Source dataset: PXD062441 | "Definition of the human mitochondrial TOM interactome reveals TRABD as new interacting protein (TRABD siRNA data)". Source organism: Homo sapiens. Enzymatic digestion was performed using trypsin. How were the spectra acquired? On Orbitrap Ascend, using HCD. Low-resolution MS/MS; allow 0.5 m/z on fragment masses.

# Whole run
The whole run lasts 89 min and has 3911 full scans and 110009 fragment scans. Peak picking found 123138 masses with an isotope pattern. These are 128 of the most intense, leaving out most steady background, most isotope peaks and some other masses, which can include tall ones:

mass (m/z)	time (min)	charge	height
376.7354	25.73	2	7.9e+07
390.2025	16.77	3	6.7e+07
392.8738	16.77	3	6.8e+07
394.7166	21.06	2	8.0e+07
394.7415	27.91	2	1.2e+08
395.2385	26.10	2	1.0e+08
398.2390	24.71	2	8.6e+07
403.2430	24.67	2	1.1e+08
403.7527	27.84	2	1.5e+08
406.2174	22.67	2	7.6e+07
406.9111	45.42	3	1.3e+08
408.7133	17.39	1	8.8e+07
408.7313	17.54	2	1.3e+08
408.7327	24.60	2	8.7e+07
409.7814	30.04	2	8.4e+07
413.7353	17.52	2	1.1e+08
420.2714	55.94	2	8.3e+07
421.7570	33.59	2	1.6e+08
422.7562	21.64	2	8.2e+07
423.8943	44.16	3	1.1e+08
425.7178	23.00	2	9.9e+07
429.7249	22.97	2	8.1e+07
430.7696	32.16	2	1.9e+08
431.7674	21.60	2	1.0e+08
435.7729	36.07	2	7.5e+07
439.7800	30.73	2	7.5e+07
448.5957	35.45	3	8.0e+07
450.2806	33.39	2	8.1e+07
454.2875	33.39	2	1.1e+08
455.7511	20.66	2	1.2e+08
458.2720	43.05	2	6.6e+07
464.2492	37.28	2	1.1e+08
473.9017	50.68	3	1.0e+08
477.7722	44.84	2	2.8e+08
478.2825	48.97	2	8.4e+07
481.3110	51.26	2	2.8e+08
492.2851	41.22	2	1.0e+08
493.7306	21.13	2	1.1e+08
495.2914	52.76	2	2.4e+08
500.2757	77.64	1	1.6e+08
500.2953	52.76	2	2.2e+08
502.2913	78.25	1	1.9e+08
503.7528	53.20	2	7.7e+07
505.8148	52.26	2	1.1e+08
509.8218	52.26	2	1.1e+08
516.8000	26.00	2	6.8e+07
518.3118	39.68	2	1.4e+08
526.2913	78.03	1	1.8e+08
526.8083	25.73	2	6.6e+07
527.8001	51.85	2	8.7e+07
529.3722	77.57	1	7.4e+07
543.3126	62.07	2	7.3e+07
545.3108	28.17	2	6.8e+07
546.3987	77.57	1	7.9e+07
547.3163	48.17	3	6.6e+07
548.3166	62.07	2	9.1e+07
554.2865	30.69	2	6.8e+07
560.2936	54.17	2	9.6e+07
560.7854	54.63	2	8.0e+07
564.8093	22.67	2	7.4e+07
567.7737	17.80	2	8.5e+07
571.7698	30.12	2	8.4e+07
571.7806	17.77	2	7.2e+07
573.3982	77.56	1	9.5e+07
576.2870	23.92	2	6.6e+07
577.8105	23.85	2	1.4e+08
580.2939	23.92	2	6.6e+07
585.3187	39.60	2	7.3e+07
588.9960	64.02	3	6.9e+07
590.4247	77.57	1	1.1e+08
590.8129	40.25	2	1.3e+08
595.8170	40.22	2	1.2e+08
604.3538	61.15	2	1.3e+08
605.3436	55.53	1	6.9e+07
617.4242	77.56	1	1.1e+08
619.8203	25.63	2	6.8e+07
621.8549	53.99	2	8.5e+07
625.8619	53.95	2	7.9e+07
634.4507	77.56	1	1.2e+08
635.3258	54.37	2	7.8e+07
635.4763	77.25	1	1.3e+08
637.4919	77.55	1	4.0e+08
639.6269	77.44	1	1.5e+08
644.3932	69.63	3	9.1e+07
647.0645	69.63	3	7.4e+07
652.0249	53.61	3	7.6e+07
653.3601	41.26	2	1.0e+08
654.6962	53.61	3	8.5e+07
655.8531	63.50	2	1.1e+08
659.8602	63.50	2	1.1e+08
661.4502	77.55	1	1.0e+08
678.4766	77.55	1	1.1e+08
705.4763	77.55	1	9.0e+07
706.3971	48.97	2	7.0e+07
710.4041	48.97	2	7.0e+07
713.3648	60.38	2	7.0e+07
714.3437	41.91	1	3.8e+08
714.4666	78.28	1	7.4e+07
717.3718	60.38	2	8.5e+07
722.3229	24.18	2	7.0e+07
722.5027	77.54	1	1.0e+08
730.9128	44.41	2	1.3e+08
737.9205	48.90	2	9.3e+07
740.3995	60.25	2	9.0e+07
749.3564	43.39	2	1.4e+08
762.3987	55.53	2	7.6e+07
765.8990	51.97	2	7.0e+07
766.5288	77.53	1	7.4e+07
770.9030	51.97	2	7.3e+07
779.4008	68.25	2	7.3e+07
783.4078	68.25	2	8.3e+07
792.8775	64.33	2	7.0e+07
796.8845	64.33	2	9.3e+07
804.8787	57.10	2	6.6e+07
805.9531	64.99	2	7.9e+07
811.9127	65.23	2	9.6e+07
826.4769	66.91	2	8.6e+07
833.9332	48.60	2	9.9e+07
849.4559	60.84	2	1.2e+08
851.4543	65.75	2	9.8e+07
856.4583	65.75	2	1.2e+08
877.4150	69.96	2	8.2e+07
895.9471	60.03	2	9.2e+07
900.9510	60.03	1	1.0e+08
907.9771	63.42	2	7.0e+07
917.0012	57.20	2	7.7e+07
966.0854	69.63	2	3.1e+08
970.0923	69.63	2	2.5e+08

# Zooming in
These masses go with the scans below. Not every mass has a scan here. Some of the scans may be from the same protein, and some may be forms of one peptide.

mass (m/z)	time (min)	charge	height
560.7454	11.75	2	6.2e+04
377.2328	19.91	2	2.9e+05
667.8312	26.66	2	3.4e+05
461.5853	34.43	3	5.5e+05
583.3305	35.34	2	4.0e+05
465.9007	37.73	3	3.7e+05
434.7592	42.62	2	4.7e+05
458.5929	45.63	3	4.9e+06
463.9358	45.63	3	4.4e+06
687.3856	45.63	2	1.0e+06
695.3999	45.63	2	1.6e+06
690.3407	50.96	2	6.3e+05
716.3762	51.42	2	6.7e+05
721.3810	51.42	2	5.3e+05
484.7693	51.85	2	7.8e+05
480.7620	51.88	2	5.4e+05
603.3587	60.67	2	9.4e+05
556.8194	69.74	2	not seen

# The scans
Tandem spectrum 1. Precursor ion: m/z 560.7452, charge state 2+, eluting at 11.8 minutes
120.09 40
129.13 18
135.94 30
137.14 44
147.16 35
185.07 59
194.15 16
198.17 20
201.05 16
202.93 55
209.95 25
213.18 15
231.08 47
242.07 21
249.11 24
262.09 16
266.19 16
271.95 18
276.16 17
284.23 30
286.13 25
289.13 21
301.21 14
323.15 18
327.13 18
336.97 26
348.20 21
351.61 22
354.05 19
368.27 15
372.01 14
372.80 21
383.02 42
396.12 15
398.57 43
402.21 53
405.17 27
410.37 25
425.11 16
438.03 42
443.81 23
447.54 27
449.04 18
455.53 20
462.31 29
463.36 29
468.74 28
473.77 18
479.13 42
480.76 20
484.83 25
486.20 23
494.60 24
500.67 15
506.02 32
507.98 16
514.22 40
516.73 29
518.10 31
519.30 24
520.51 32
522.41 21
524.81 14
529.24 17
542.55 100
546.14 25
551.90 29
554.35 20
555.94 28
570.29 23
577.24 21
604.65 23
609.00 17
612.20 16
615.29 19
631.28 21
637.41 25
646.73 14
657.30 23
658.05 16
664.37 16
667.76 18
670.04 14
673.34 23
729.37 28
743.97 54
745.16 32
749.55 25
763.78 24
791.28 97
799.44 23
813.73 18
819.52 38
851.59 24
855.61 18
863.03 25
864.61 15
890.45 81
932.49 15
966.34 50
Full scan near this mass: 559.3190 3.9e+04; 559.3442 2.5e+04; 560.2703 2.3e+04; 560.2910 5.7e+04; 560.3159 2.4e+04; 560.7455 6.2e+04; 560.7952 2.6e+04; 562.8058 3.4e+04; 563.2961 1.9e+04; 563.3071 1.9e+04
Identified fragments: 242.07 [y2 +SK[Label:13C(6)15N(2)]] | 402.21 [y3 +C[Carbamidomethyl]] | 631.28 [y5 +QT] | 791.28 [y6 +C[Carbamidomethyl]] | 890.45 [y7 +V] | 231.08 [b2 +TE] | 966.34 [b8] | 137.14 [y1-H2O] | 486.20 [y4-NH3] | 551.90 [parent-H2O^2]
Call: TEVC[Carbamidomethyl]QTC[Carbamidomethyl]SK[Label:13C(6)15N(2)]
Reliability: fair, 75%
Lower-ranked matches: n/a
Source protein: Pre-mRNA-splicing factor RBM22 (RBM22, Q9NW64), if the peptide is right

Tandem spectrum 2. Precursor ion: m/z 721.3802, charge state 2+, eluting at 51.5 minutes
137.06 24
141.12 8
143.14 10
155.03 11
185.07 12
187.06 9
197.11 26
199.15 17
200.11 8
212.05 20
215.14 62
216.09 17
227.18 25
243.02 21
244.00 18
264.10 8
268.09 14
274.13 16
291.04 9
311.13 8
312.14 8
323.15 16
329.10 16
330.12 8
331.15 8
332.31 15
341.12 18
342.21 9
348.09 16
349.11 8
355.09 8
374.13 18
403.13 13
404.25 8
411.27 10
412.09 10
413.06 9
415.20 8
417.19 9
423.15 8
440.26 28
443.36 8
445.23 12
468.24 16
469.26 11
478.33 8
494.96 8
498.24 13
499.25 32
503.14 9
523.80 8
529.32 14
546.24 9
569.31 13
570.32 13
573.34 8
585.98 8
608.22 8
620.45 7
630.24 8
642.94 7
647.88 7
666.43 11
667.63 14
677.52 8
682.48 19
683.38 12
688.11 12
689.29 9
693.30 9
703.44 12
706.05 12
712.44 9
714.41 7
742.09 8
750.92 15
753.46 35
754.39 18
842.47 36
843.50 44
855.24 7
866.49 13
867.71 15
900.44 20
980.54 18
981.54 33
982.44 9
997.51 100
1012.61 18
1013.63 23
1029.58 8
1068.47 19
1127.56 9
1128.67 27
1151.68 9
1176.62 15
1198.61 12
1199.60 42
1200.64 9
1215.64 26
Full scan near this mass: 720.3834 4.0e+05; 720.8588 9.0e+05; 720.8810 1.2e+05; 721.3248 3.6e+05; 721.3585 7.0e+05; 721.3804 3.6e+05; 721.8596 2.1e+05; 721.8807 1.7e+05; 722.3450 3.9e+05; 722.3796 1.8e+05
Identified fragments: 185.07 [y1 +R[Label:13C(6)15N(4)]] | 498.24 [y4 +AIE] | 843.50 [y7 +SEE] | 900.44 [y8 +G] | 997.51 [y9 +P] | 499.25 [y9^2] | 1068.47 [y10 +A] | 1215.64 [y11 +F] | 608.22 [y11^2] | 227.18 [b2 +IL] | 374.13 [b3 +F] | 445.23 [b4 +A] | 1128.67 [b11] | 1198.61 [y11-NH3] | 199.15 [a2] | 712.44 [parent-H2O^2]
Call: ILFAPGSEEAIER[Label:13C(6)15N(4)]
Reliability: firm, 99%
Lower-ranked matches: n/a
Source protein: Kinesin-like protein KIF1A (KIF1A, Q12756)

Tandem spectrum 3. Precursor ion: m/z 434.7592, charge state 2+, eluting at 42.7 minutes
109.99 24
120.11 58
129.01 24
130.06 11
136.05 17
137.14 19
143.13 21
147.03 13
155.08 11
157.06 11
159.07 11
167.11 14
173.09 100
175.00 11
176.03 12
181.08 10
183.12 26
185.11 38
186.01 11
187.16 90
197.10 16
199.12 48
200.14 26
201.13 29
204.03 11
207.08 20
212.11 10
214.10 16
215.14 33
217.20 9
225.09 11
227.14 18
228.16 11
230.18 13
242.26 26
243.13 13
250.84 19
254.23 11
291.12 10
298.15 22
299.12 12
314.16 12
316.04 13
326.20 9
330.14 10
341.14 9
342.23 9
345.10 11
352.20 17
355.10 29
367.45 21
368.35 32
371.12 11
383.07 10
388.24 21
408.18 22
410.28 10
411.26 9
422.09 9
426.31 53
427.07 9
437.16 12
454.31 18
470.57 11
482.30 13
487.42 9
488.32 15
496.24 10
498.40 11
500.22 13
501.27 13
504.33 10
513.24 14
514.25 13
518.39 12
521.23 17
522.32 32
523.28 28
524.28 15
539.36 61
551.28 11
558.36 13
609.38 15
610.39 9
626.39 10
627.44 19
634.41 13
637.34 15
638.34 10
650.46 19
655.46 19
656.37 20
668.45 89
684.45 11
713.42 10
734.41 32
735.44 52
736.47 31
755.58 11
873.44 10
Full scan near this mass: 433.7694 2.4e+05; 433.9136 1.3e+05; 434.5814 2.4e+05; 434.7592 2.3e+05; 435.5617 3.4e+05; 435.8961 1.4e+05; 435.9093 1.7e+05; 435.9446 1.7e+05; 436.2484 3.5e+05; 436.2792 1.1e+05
Identified fragments: 185.11 [y1 +R[Label:13C(6)15N(4)]] | 242.26 [y2 +G] | 426.31 [y4 +AI] | 539.36 [y5 +L] | 668.45 [y6 +E] | 201.13 [b2 +SL] | 330.14 [b3 +E] | 627.44 [b6 +LAI] | 684.45 [b7 +G] | 167.11 [y1-H2O] | 225.09 [y2-NH3] | 183.12 [b2-H2O] | 496.24 [b5-H2O] | 609.38 [b6-H2O] | 173.09 [a2]
Call: SLELAIGR[Label:13C(6)15N(4)]
Reliability: firm, 99%
Lower-ranked matches: n/a
Source protein: Cytoplasmic FMR1-interacting protein 1 (CYFIP1, Q7L576)

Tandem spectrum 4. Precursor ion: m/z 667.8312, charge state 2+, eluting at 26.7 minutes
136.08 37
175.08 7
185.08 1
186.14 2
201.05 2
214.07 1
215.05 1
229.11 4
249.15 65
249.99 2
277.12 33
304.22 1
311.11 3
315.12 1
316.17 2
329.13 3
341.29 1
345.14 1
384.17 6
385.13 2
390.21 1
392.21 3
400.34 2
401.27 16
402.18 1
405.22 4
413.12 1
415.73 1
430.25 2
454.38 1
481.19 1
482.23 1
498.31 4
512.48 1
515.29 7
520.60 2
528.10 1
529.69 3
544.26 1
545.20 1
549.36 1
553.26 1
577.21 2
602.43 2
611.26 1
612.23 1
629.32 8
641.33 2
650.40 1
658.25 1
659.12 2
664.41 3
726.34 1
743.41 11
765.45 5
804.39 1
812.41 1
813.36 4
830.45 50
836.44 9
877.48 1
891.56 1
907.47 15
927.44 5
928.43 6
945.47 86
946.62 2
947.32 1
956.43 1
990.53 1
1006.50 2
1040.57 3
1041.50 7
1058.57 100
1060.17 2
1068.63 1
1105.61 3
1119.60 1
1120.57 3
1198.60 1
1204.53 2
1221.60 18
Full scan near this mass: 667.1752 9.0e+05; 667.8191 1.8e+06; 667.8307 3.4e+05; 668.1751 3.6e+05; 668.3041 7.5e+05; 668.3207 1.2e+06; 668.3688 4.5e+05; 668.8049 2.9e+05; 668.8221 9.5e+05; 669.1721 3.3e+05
Identified fragments: 405.22 [y3 +GYR[Label:13C(6)15N(4)]] | 664.41 [y6 +SGD] | 765.45 [y7 +T] | 836.44 [y8 +A] | 907.47 [y9 +A] | 1120.57 [y11 +NV] | 1221.60 [y12 +T] | 329.13 [b3 +LTN] | 1204.53 [y12-NH3] | 311.11 [b3-H2O] | 136.08 [Y immonium]
Call: LTNVAATSGDGYR[Label:13C(6)15N(4)]
Reliability: good, 90%
Lower-ranked matches: n/a
Source protein: Prolyl 3-hydroxylase 1 (P3H1, Q32P28)

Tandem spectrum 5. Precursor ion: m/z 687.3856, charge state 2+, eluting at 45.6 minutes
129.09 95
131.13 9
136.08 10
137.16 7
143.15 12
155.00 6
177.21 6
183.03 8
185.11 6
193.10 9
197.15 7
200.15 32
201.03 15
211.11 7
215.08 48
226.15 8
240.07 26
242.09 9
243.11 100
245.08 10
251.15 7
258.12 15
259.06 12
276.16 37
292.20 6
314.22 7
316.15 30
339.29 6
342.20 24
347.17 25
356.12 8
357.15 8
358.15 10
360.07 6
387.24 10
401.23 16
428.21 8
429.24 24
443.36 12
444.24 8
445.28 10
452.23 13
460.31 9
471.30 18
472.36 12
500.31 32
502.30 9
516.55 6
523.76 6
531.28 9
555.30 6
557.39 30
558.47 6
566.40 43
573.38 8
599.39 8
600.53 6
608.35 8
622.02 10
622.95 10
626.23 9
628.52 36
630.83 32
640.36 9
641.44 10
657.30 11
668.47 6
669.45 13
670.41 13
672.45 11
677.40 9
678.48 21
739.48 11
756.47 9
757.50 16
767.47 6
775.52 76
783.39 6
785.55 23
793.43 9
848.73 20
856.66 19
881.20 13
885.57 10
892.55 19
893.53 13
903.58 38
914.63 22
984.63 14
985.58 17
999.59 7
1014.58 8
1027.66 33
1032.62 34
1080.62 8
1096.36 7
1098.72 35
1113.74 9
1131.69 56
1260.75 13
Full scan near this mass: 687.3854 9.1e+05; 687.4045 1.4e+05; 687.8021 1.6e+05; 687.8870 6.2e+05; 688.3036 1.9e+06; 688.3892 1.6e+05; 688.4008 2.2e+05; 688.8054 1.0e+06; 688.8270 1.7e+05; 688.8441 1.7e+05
Identified fragments: 276.16 [y2 +KE] | 347.17 [y3 +A] | 460.31 [y4 +I] | 531.28 [y5 +A] | 775.52 [y7 +PF] | 903.58 [y8 +K] | 1032.62 [y9 +E] | 1131.69 [y10 +V] | 566.40 [y10^2] | 1260.75 [y11 +E] | 630.83 [y11^2] | 243.11 [b2 +IE] | 342.20 [b3 +V] | 471.30 [b4 +E] | 599.39 [b5 +K] | 914.63 [b8 +PFA] | 1027.66 [b9 +I] | 1098.72 [b10 +A] | 757.50 [y7-H2O] | 885.57 [y8-H2O] | 1014.58 [y9-H2O] | 226.15 [b2-NH3] | 1080.62 [b10-H2O] | 215.08 [a2] | 314.22 [a3] | 668.47 [a6] | 999.59 [a9]
Call: IEVEKPFAIAKE
Reliability: firm, 99%
Lower-ranked matches: n/a
Source protein: Peptidyl-prolyl cis-trans isomerase B (PPIB, P23284)

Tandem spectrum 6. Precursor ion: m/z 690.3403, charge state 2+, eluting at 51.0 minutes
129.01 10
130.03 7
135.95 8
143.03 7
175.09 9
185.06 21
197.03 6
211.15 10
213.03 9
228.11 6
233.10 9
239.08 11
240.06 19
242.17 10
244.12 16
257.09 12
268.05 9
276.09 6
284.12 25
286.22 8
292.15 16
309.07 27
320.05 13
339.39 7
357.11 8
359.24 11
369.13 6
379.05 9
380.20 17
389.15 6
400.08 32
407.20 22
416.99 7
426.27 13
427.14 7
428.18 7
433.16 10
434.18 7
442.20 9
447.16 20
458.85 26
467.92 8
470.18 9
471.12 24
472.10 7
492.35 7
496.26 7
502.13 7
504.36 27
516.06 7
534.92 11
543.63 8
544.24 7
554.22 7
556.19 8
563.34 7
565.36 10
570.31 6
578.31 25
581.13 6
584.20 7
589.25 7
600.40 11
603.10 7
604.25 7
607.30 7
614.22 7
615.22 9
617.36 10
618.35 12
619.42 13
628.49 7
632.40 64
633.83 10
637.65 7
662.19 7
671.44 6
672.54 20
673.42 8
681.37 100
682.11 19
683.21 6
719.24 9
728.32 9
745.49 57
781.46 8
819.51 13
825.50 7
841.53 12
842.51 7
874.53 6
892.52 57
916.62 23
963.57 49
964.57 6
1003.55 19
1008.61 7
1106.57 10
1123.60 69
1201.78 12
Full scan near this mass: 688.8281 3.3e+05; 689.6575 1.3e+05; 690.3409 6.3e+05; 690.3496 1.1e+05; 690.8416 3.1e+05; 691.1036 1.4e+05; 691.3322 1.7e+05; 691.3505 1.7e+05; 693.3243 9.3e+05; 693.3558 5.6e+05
Identified fragments: 185.06 [y1 +R[Label:13C(6)15N(4)]] | 286.22 [y2 +T] | 357.11 [y3 +A] | 504.36 [y4 +F] | 632.40 [y5 +Q] | 745.49 [y6 +I] | 892.52 [y7 +F] | 963.57 [y8 +A] | 1123.60 [y9 +C[Carbamidomethyl]] | 257.09 [b2 +QQ] | 874.53 [y7-H2O] | 1106.57 [y9-NH3] | 239.08 [b2-H2O] | 240.06 [b2-NH3] | 400.08 [b3-NH3] | 470.18 [b4-H2O] | 471.12 [b4-NH3] | 618.35 [b5-NH3] | 389.15 [a3] | 607.30 [a5] | 617.36 [b5-H2O or y10-H2O^2] | 681.37 [parent-H2O^2] | 472.10 [b4-NH3 M+1] | 964.57 [y8 M+1]
Call: QQC[Carbamidomethyl]AFIQFATR[Label:13C(6)15N(4)]
Reliability: firm, 99%
Lower-ranked matches: n/a
Source protein: Pre-mRNA-splicing factor RBM22 (RBM22, Q9NW64)

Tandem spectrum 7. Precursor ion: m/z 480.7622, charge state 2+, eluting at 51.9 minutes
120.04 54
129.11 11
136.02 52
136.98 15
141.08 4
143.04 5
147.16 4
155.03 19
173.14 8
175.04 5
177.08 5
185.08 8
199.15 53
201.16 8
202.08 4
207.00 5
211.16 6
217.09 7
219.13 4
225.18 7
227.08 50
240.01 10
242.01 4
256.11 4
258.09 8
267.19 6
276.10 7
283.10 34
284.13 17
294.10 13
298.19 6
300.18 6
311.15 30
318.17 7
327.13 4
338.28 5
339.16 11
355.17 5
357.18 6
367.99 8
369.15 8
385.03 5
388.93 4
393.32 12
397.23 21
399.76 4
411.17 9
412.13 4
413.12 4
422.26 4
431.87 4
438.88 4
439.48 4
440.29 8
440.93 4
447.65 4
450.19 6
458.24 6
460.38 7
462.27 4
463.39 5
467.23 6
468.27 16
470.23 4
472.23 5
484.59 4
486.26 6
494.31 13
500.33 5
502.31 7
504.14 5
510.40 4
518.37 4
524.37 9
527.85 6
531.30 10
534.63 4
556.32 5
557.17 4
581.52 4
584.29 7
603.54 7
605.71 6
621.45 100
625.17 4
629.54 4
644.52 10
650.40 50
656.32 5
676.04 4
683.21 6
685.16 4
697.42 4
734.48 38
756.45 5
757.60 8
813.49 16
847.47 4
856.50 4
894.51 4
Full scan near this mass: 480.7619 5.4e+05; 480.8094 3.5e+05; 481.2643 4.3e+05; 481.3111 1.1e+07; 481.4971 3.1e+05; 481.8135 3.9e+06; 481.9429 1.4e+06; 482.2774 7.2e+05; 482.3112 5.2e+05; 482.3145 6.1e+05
Identified fragments: 147.16 [y1 +K] | 294.10 [y2 +F] | 393.32 [y3 +V] | 494.31 [y4 +T] | 650.40 [y6 +GV] | 813.49 [y7 +Y] | 311.15 [b2 +FY] | 467.23 [b4 +GV] | 129.11 [y1-H2O] | 283.10 [a2] | 136.02 [Y immonium]
Call: FYGVTVFK
Reliability: firm, 99%
Lower-ranked matches: n/a
Source protein: Prolyl 3-hydroxylase 1 (P3H1, Q32P28)

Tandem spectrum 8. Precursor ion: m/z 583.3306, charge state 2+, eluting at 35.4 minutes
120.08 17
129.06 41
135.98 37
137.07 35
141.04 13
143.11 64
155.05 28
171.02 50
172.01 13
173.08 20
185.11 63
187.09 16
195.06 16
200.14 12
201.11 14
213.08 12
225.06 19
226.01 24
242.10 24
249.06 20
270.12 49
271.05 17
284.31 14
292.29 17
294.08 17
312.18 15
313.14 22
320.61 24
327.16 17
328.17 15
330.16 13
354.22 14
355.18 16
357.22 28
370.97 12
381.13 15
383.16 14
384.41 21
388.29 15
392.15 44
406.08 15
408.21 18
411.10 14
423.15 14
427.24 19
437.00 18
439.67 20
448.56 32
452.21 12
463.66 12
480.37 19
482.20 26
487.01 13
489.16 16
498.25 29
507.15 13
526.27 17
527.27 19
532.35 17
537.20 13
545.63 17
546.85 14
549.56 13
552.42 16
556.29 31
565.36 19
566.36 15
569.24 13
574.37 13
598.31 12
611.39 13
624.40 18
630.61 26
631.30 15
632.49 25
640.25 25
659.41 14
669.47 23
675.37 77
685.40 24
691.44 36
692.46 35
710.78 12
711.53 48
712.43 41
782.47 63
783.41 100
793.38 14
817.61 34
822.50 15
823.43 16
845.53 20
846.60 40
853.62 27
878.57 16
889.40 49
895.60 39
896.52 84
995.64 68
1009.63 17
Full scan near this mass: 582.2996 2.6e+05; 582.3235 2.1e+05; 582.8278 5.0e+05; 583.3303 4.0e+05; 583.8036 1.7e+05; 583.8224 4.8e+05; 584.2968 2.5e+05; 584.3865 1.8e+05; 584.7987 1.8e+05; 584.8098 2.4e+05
Identified fragments: 242.10 [y2 +GR[Label:13C(6)15N(4)]] | 427.24 [y4 +QG] | 556.29 [y5 +E] | 669.47 [y6 +L] | 782.47 [y7 +L] | 392.15 [y7^2] | 853.62 [y8 +A] | 313.14 [b3 +LAQ] | 384.41 [b4 +A] | 480.37 [b5-NH3] | 185.11 [y1 or b2] | 574.37 [parent-H2O^2]
Call: LAQALLEQGGR[Label:13C(6)15N(4)]
Reliability: firm, 99%
Lower-ranked matches: n/a
Source protein: Ankyrin repeat and LEM domain-containing protein 2 (ANKLE2, Q86XL3)

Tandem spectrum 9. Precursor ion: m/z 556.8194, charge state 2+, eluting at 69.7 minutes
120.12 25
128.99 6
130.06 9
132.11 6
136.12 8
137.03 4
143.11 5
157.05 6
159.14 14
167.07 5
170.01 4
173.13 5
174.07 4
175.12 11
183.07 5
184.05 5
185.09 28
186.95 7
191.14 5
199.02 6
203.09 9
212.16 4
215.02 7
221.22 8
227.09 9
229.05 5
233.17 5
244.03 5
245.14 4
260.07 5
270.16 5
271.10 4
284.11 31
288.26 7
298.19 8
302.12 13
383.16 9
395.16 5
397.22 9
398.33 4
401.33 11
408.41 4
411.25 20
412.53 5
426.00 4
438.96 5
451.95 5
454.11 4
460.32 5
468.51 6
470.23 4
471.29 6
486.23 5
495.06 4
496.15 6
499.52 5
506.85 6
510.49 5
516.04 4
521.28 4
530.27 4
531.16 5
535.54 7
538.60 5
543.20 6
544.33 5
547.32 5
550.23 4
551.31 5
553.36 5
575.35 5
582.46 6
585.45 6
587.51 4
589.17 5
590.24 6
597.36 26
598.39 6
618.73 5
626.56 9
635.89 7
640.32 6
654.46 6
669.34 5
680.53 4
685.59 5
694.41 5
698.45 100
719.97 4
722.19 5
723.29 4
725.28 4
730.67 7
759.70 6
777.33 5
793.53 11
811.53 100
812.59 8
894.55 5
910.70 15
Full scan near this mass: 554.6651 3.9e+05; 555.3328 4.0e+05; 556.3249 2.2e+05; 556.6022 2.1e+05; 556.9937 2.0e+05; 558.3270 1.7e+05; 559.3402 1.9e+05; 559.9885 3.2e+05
Identified fragments: 185.09 [y1 +R[Label:13C(6)15N(4)]] | 298.19 [y2 +L] | 411.25 [y3 +L] | 597.36 [y4 +W] | 698.45 [y5 +T] | 811.53 [y6 +L] | 910.70 [y7 +V] | 203.09 [b2 +DS] | 302.12 [b3 +V] | 167.07 [y1-H2O] | 793.53 [y6-H2O] | 284.11 [b3-H2O] | 397.22 [b4-H2O] | 175.12 [a2] | 159.14 [W immonium] | 598.39 [y4 M+1] | 812.59 [y6 M+1]
Call: DSVLTWLLR[Label:13C(6)15N(4)]
Reliability: firm, 99%
Lower-ranked matches: n/a
Source protein: Kinesin-like protein KIF1A (KIF1A, Q12756) (or a close relative)

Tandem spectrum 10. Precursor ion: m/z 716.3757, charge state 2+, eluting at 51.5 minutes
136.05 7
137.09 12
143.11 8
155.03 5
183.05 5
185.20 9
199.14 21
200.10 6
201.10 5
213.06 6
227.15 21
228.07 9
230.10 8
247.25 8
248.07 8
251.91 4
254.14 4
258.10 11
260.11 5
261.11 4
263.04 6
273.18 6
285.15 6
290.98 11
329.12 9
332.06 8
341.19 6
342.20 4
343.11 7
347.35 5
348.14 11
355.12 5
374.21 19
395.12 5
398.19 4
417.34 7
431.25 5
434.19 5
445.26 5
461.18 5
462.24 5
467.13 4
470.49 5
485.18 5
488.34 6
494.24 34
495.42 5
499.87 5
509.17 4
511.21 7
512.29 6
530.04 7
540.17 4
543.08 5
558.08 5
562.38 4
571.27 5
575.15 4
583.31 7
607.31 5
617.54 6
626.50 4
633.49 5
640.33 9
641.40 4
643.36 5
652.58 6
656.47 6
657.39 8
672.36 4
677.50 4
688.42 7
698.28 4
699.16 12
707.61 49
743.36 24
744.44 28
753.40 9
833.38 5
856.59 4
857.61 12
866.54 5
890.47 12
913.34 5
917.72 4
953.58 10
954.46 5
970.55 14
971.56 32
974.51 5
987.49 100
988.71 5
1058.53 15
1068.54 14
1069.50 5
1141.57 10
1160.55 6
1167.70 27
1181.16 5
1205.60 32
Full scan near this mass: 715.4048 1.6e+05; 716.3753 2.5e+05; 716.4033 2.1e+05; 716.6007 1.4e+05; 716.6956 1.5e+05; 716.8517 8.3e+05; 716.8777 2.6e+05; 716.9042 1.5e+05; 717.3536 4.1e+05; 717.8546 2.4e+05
Against scan 2, the neutral mass is about 10.01 Da lighter. The peaks in common include that scan's b2, b3 and b4. Shifted by that mass, divided by the ion's charge: scan 2's y4 to 488.34, y7 to 833.38, y8 to 890.47, y9 to 987.49, y9^2 to 494.24.
Identified fragments: 488.34 [y4] | 833.38 [y7 +SEE] | 890.47 [y8 +G] | 987.49 [y9 +P] | 494.24 [y9^2] | 1058.53 [y10 +A] | 1205.60 [y11 +F] | 227.15 [b2 +IL] | 374.21 [b3 +F] | 445.26 [b4 +A] | 970.55 [y9-NH3] | 199.14 [a2] | 707.61 [parent-H2O^2]
Call: ILFAPGSEEAIER
Reliability: firm, 99%
Lower-ranked matches: n/a
Source protein: Kinesin-like protein KIF1A (KIF1A, Q12756)

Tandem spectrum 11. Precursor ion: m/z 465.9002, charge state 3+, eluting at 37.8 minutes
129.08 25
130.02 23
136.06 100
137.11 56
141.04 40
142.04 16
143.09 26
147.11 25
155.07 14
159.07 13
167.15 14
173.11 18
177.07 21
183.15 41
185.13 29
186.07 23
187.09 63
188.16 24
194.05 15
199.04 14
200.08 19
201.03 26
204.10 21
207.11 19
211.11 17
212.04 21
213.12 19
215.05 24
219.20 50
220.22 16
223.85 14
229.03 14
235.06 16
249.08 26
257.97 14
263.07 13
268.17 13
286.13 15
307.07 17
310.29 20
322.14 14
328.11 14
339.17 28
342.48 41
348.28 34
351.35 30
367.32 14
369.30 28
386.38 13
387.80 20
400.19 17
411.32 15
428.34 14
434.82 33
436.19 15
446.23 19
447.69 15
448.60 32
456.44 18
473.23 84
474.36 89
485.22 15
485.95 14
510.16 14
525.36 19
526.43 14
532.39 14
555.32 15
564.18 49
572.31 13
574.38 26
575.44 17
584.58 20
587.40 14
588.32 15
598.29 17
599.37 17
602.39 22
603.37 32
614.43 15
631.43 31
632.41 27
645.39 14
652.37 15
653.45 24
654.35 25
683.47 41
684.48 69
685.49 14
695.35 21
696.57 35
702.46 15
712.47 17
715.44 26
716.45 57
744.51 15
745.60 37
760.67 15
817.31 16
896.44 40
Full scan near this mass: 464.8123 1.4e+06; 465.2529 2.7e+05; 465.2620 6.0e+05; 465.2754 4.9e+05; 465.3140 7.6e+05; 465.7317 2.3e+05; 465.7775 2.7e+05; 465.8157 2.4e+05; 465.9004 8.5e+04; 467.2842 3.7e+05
Identified fragments: 185.13 [y1 +R[Label:13C(6)15N(4)]] | 322.14 [y2 +H] | 598.29 [y4 +FE] | 712.47 [y5 +N] | 896.44 [y7 +PS] | 448.60 [y7^2] | 584.58 [y10^2 +ISA] | 229.03 [b2 +VE] | 684.48 [b7] | 473.23 [b9^2 +NF] | 411.32 [b4-H2O] | 342.48 [b3 or b7^2] | 400.19 [y6^2 or b8^2] | 685.49 [b7 M+1]
Call: VEISAPSNFEHR[Label:13C(6)15N(4)]
Reliability: fair, 75%
Lower-ranked matches: n/a
Source protein: Serine/threonine-protein kinase PAK 4 (PAK4, O96013), if the peptide is right

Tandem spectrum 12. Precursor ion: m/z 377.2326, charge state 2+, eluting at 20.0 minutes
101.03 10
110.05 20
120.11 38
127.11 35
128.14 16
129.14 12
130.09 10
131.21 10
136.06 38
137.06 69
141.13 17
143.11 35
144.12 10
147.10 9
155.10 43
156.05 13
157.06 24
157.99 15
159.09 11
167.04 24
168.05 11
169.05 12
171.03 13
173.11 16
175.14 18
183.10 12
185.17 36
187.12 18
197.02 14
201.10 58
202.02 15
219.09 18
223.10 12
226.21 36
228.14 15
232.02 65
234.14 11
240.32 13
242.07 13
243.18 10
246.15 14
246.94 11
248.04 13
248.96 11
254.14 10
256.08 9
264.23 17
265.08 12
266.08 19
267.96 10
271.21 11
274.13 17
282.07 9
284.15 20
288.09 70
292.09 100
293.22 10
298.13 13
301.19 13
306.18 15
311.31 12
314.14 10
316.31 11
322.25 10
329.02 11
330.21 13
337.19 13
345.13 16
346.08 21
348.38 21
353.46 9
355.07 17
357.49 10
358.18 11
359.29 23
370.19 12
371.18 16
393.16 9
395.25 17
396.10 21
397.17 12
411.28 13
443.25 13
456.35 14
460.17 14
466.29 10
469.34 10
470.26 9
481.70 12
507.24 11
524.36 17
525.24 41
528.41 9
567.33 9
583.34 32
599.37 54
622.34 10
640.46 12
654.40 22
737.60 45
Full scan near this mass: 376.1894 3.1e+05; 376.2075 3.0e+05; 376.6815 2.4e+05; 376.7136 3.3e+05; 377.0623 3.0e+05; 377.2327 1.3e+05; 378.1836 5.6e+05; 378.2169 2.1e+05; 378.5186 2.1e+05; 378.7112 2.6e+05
Identified fragments: 155.10 [y1 +K[Label:13C(6)15N(2)]] | 371.18 [y3 +SE] | 583.34 [y5 +IV] | 292.09 [y5^2] | 654.40 [y6 +A] | 171.03 [b2 +VA] | 599.37 [b6] | 137.06 [y1-H2O] | 143.11 [a2] | 284.15 [y2 or b3] | 470.26 [y4 or b5]
Call: VAIVSEK[Label:13C(6)15N(2)]
Reliability: firm, 98%
Lower-ranked matches: n/a
Source protein: Kinesin-like protein KIF1A (KIF1A, Q12756) (or a close relative)

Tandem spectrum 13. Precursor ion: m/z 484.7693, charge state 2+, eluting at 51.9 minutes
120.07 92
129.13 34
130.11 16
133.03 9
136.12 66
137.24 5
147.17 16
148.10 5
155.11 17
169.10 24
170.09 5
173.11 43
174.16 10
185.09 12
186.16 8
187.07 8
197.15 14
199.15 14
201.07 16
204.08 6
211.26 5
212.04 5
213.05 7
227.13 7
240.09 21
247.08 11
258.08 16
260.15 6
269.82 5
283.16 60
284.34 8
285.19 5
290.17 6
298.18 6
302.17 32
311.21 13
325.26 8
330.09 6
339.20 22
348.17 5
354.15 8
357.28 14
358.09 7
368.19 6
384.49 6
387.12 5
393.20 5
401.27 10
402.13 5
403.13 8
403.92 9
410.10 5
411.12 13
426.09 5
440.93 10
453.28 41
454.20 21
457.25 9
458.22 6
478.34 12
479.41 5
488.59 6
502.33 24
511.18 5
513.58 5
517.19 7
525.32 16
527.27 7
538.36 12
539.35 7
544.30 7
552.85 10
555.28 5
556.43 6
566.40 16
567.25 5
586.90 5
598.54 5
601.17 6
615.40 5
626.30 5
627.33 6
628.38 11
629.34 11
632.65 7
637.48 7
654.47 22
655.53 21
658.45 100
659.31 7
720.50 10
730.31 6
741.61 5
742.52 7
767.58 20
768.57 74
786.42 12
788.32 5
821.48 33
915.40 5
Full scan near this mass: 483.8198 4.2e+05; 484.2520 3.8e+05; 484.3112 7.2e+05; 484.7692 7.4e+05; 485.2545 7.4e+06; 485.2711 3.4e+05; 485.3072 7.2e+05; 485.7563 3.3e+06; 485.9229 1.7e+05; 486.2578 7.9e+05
Against scan 7, the neutral mass is about 8.01 Da heavier. Recurring here: that scan's b2. Moved by the same mass: scan 7's y1 to 155.11, y2 to 302.17, y3 to 401.27, y4 to 502.33, y6 to 658.45.
Identified fragments: 155.11 [y1 +K[Label:13C(6)15N(2)]] | 302.17 [y2 +F] | 401.27 [y3 +V] | 502.33 [y4 +T] | 658.45 [y6 +GV] | 821.48 [y7 +Y] | 311.21 [b2 +FY] | 368.19 [b3 +G] | 283.16 [a2] | 786.42 [a7] | 136.12 [Y immonium] | 659.31 [y6 M+1]
Call: FYGVTVFK[Label:13C(6)15N(2)]
Reliability: firm, 99%
Lower-ranked matches: n/a
Source protein: Prolyl 3-hydroxylase 1 (P3H1, Q32P28)

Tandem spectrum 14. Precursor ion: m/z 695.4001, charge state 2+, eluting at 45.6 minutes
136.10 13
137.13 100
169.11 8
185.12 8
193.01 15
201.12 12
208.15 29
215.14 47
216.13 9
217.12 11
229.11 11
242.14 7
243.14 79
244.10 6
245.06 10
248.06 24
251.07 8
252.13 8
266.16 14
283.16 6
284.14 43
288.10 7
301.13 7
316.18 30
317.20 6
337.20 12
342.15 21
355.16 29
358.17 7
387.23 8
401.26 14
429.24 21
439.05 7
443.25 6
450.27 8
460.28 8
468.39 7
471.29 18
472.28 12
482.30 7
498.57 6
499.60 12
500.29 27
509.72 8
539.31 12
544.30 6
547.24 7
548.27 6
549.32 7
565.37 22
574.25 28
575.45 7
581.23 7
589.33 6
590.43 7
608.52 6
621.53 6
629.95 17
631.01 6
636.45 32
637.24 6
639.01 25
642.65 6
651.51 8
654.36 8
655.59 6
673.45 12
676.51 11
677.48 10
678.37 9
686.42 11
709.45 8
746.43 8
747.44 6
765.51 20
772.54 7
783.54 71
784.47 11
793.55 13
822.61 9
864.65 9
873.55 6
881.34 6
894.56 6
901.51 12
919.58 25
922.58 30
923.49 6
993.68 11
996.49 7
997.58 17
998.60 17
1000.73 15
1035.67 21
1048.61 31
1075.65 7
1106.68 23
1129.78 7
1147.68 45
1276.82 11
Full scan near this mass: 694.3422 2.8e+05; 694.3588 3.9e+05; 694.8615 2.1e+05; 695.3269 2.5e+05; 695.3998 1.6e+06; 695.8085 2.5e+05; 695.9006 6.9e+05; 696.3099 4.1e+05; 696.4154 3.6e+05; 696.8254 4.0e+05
Compared with scan 5, the neutral mass is about 16.03 Da heavier. Shared peaks include that scan's b2, b3 and b4. Shifted by that mass, divided by the ion's charge: that scan's y8 to 919.58, y9 to 1048.61, y10 to 1147.68, y11 to 1276.82, y11^2 to 639.01.
Identified fragments: 284.14 [y2 +K[Label:13C(6)15N(2)]E] | 355.16 [y3 +A] | 468.39 [y4 +I] | 539.31 [y5 +A] | 783.54 [y7 +PF] | 919.58 [y8 +K[Label:13C(6)15N(2)]] | 460.28 [y8^2] | 1048.61 [y9 +E] | 1147.68 [y10 +V] | 1276.82 [y11 +E] | 639.01 [y11^2] | 243.14 [b2 +IE] | 342.15 [b3 +V] | 471.29 [b4 +E] | 922.58 [b8] | 1035.67 [b9 +I] | 1106.68 [b10 +A] | 266.16 [y2-H2O] | 337.20 [y3-H2O] | 450.27 [y4-H2O] | 1129.78 [y10-H2O] | 589.33 [b5-H2O] | 590.43 [b5-NH3] | 215.14 [a2] | 443.25 [a4] | 894.56 [a8] | 784.47 [y7 M+1] | 923.49 [b8 M+1]
Call: IEVEK[Label:13C(6)15N(2)]PFAIAK[Label:13C(6)15N(2)]E
Reliability: firm, 99%
Lower-ranked matches: n/a
Source protein: Peptidyl-prolyl cis-trans isomerase B (PPIB, P23284)

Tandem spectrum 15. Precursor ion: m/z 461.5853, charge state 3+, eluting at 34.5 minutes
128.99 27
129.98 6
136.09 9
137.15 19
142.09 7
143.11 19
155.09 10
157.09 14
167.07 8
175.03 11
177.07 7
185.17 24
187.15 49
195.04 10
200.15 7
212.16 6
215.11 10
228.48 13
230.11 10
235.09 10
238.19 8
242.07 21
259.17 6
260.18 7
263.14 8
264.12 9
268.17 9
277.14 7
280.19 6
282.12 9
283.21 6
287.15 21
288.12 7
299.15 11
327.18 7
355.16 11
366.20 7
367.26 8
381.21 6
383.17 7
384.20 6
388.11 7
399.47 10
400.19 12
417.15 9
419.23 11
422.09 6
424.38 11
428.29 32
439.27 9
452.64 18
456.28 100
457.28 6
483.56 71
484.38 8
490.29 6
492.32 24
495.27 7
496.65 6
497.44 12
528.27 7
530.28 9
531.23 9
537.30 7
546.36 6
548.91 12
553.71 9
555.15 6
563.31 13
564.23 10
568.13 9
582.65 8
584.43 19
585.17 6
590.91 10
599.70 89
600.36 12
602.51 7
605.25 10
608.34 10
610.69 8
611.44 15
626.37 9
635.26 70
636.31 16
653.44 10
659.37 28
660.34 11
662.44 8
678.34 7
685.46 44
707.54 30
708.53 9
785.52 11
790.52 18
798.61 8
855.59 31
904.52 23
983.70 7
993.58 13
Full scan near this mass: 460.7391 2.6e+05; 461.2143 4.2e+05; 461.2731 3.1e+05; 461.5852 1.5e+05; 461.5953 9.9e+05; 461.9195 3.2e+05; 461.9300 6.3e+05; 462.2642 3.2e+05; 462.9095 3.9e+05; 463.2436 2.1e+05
Identified fragments: 282.12 [y2 +PR[Label:13C(6)15N(4)]] | 546.36 [y4 +TY] | 904.52 [y7 +PFN] | 635.26 [y11^2] | 419.23 [b8^2] | 428.29 [y3-NH3] | 528.27 [y4-H2O] | 238.19 [b3-H2O] | 157.09 [a2 or b4^2] | 167.07 [b2-H2O or y1-H2O] | 185.17 [y1 or b2] | 599.70 [y10^2 or b11^2] | 136.09 [Y immonium]
Call: LAAGR[Label:13C(6)15N(4)]PFNTYPR[Label:13C(6)15N(4)]
Reliability: firm, 99%
Lower-ranked matches: n/a
Source protein: Serine/threonine-protein kinase PAK 4 (PAK4, O96013)

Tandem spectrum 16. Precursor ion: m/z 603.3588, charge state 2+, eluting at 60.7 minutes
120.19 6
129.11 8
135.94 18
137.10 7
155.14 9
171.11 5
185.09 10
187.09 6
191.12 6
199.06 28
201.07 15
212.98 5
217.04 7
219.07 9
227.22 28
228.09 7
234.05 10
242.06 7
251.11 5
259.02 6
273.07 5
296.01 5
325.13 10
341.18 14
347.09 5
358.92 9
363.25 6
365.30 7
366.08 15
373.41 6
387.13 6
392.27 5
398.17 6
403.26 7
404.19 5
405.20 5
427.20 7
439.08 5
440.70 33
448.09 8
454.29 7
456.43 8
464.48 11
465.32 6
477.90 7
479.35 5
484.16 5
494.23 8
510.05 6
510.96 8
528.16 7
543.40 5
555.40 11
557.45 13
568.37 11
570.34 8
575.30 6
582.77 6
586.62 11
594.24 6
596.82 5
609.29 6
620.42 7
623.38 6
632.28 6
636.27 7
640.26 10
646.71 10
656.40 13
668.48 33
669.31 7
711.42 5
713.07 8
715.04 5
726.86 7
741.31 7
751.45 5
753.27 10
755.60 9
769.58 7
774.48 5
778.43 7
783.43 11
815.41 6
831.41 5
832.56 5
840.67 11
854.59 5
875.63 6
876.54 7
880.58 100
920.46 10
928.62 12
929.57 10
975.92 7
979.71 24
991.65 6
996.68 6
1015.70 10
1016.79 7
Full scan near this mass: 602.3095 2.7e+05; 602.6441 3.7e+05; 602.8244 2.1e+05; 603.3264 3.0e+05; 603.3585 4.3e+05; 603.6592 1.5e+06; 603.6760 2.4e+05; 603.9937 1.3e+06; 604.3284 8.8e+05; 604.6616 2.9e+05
Identified fragments: 185.09 [y1 +R[Label:13C(6)15N(4)]] | 555.40 [y4 +QEI] | 668.48 [y5 +I] | 783.43 [y6 +D] | 880.58 [y7 +P] | 440.70 [y7^2] | 979.71 [y8 +V] | 227.22 [b2 +LL] | 669.31 [y5 M+1]
Call: LLVPDIQEIR[Label:13C(6)15N(4)]
Reliability: firm, 99%
Lower-ranked matches: n/a
Source protein: Kinesin-like protein KIF1A (KIF1A, Q12756)

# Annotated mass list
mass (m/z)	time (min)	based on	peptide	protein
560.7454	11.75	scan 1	TEVC[Carbamidomethyl]QTC[Carbamidomethyl]SK[Label:13C(6)15N(2)] (uncertain)	RBM22, if the peptide is right
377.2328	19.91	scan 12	VAIVSEK[Label:13C(6)15N(2)]	KIF1A (or a close relative)
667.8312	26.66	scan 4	LTNVAATSGDGYR[Label:13C(6)15N(4)]	P3H1
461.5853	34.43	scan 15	LAAGR[Label:13C(6)15N(4)]PFNTYPR[Label:13C(6)15N(4)]	PAK4
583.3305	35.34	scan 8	LAQALLEQGGR[Label:13C(6)15N(4)]	ANKLE2
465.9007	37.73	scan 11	VEISAPSNFEHR[Label:13C(6)15N(4)] (uncertain)	PAK4, if the peptide is right
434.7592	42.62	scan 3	SLELAIGR[Label:13C(6)15N(4)]	CYFIP1
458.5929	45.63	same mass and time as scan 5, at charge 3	IEVEKPFAIAKE	PPIB
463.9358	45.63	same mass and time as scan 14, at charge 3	IEVEK[Label:13C(6)15N(2)]PFAIAK[Label:13C(6)15N(2)]E	PPIB
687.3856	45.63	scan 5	IEVEKPFAIAKE	PPIB
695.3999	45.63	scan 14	IEVEK[Label:13C(6)15N(2)]PFAIAK[Label:13C(6)15N(2)]E	PPIB
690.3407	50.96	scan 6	QQC[Carbamidomethyl]AFIQFATR[Label:13C(6)15N(4)]	RBM22
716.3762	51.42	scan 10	ILFAPGSEEAIER	KIF1A
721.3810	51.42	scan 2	ILFAPGSEEAIER[Label:13C(6)15N(4)]	KIF1A
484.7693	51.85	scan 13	FYGVTVFK[Label:13C(6)15N(2)]	P3H1
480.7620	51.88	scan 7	FYGVTVFK	P3H1
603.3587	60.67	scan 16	LLVPDIQEIR[Label:13C(6)15N(4)]	KIF1A
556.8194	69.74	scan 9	DSVLTWLLR[Label:13C(6)15N(4)]	KIF1A (or a close relative)

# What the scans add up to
- Scans 2, 9, 10, 12 and 16: 4 peptides of Kinesin-like protein KIF1A (KIF1A, Q12756). These scans cover residues 308-316, 424-436, 870-876 and 1562-1571 of its 1690 residues. 2 of the peptides could also come from a close relative.
- Scans 4, 7 and 13: 2 peptides of Prolyl 3-hydroxylase 1 (P3H1, Q32P28). These scans cover residues 489-501 and 513-520 of its 736 residues.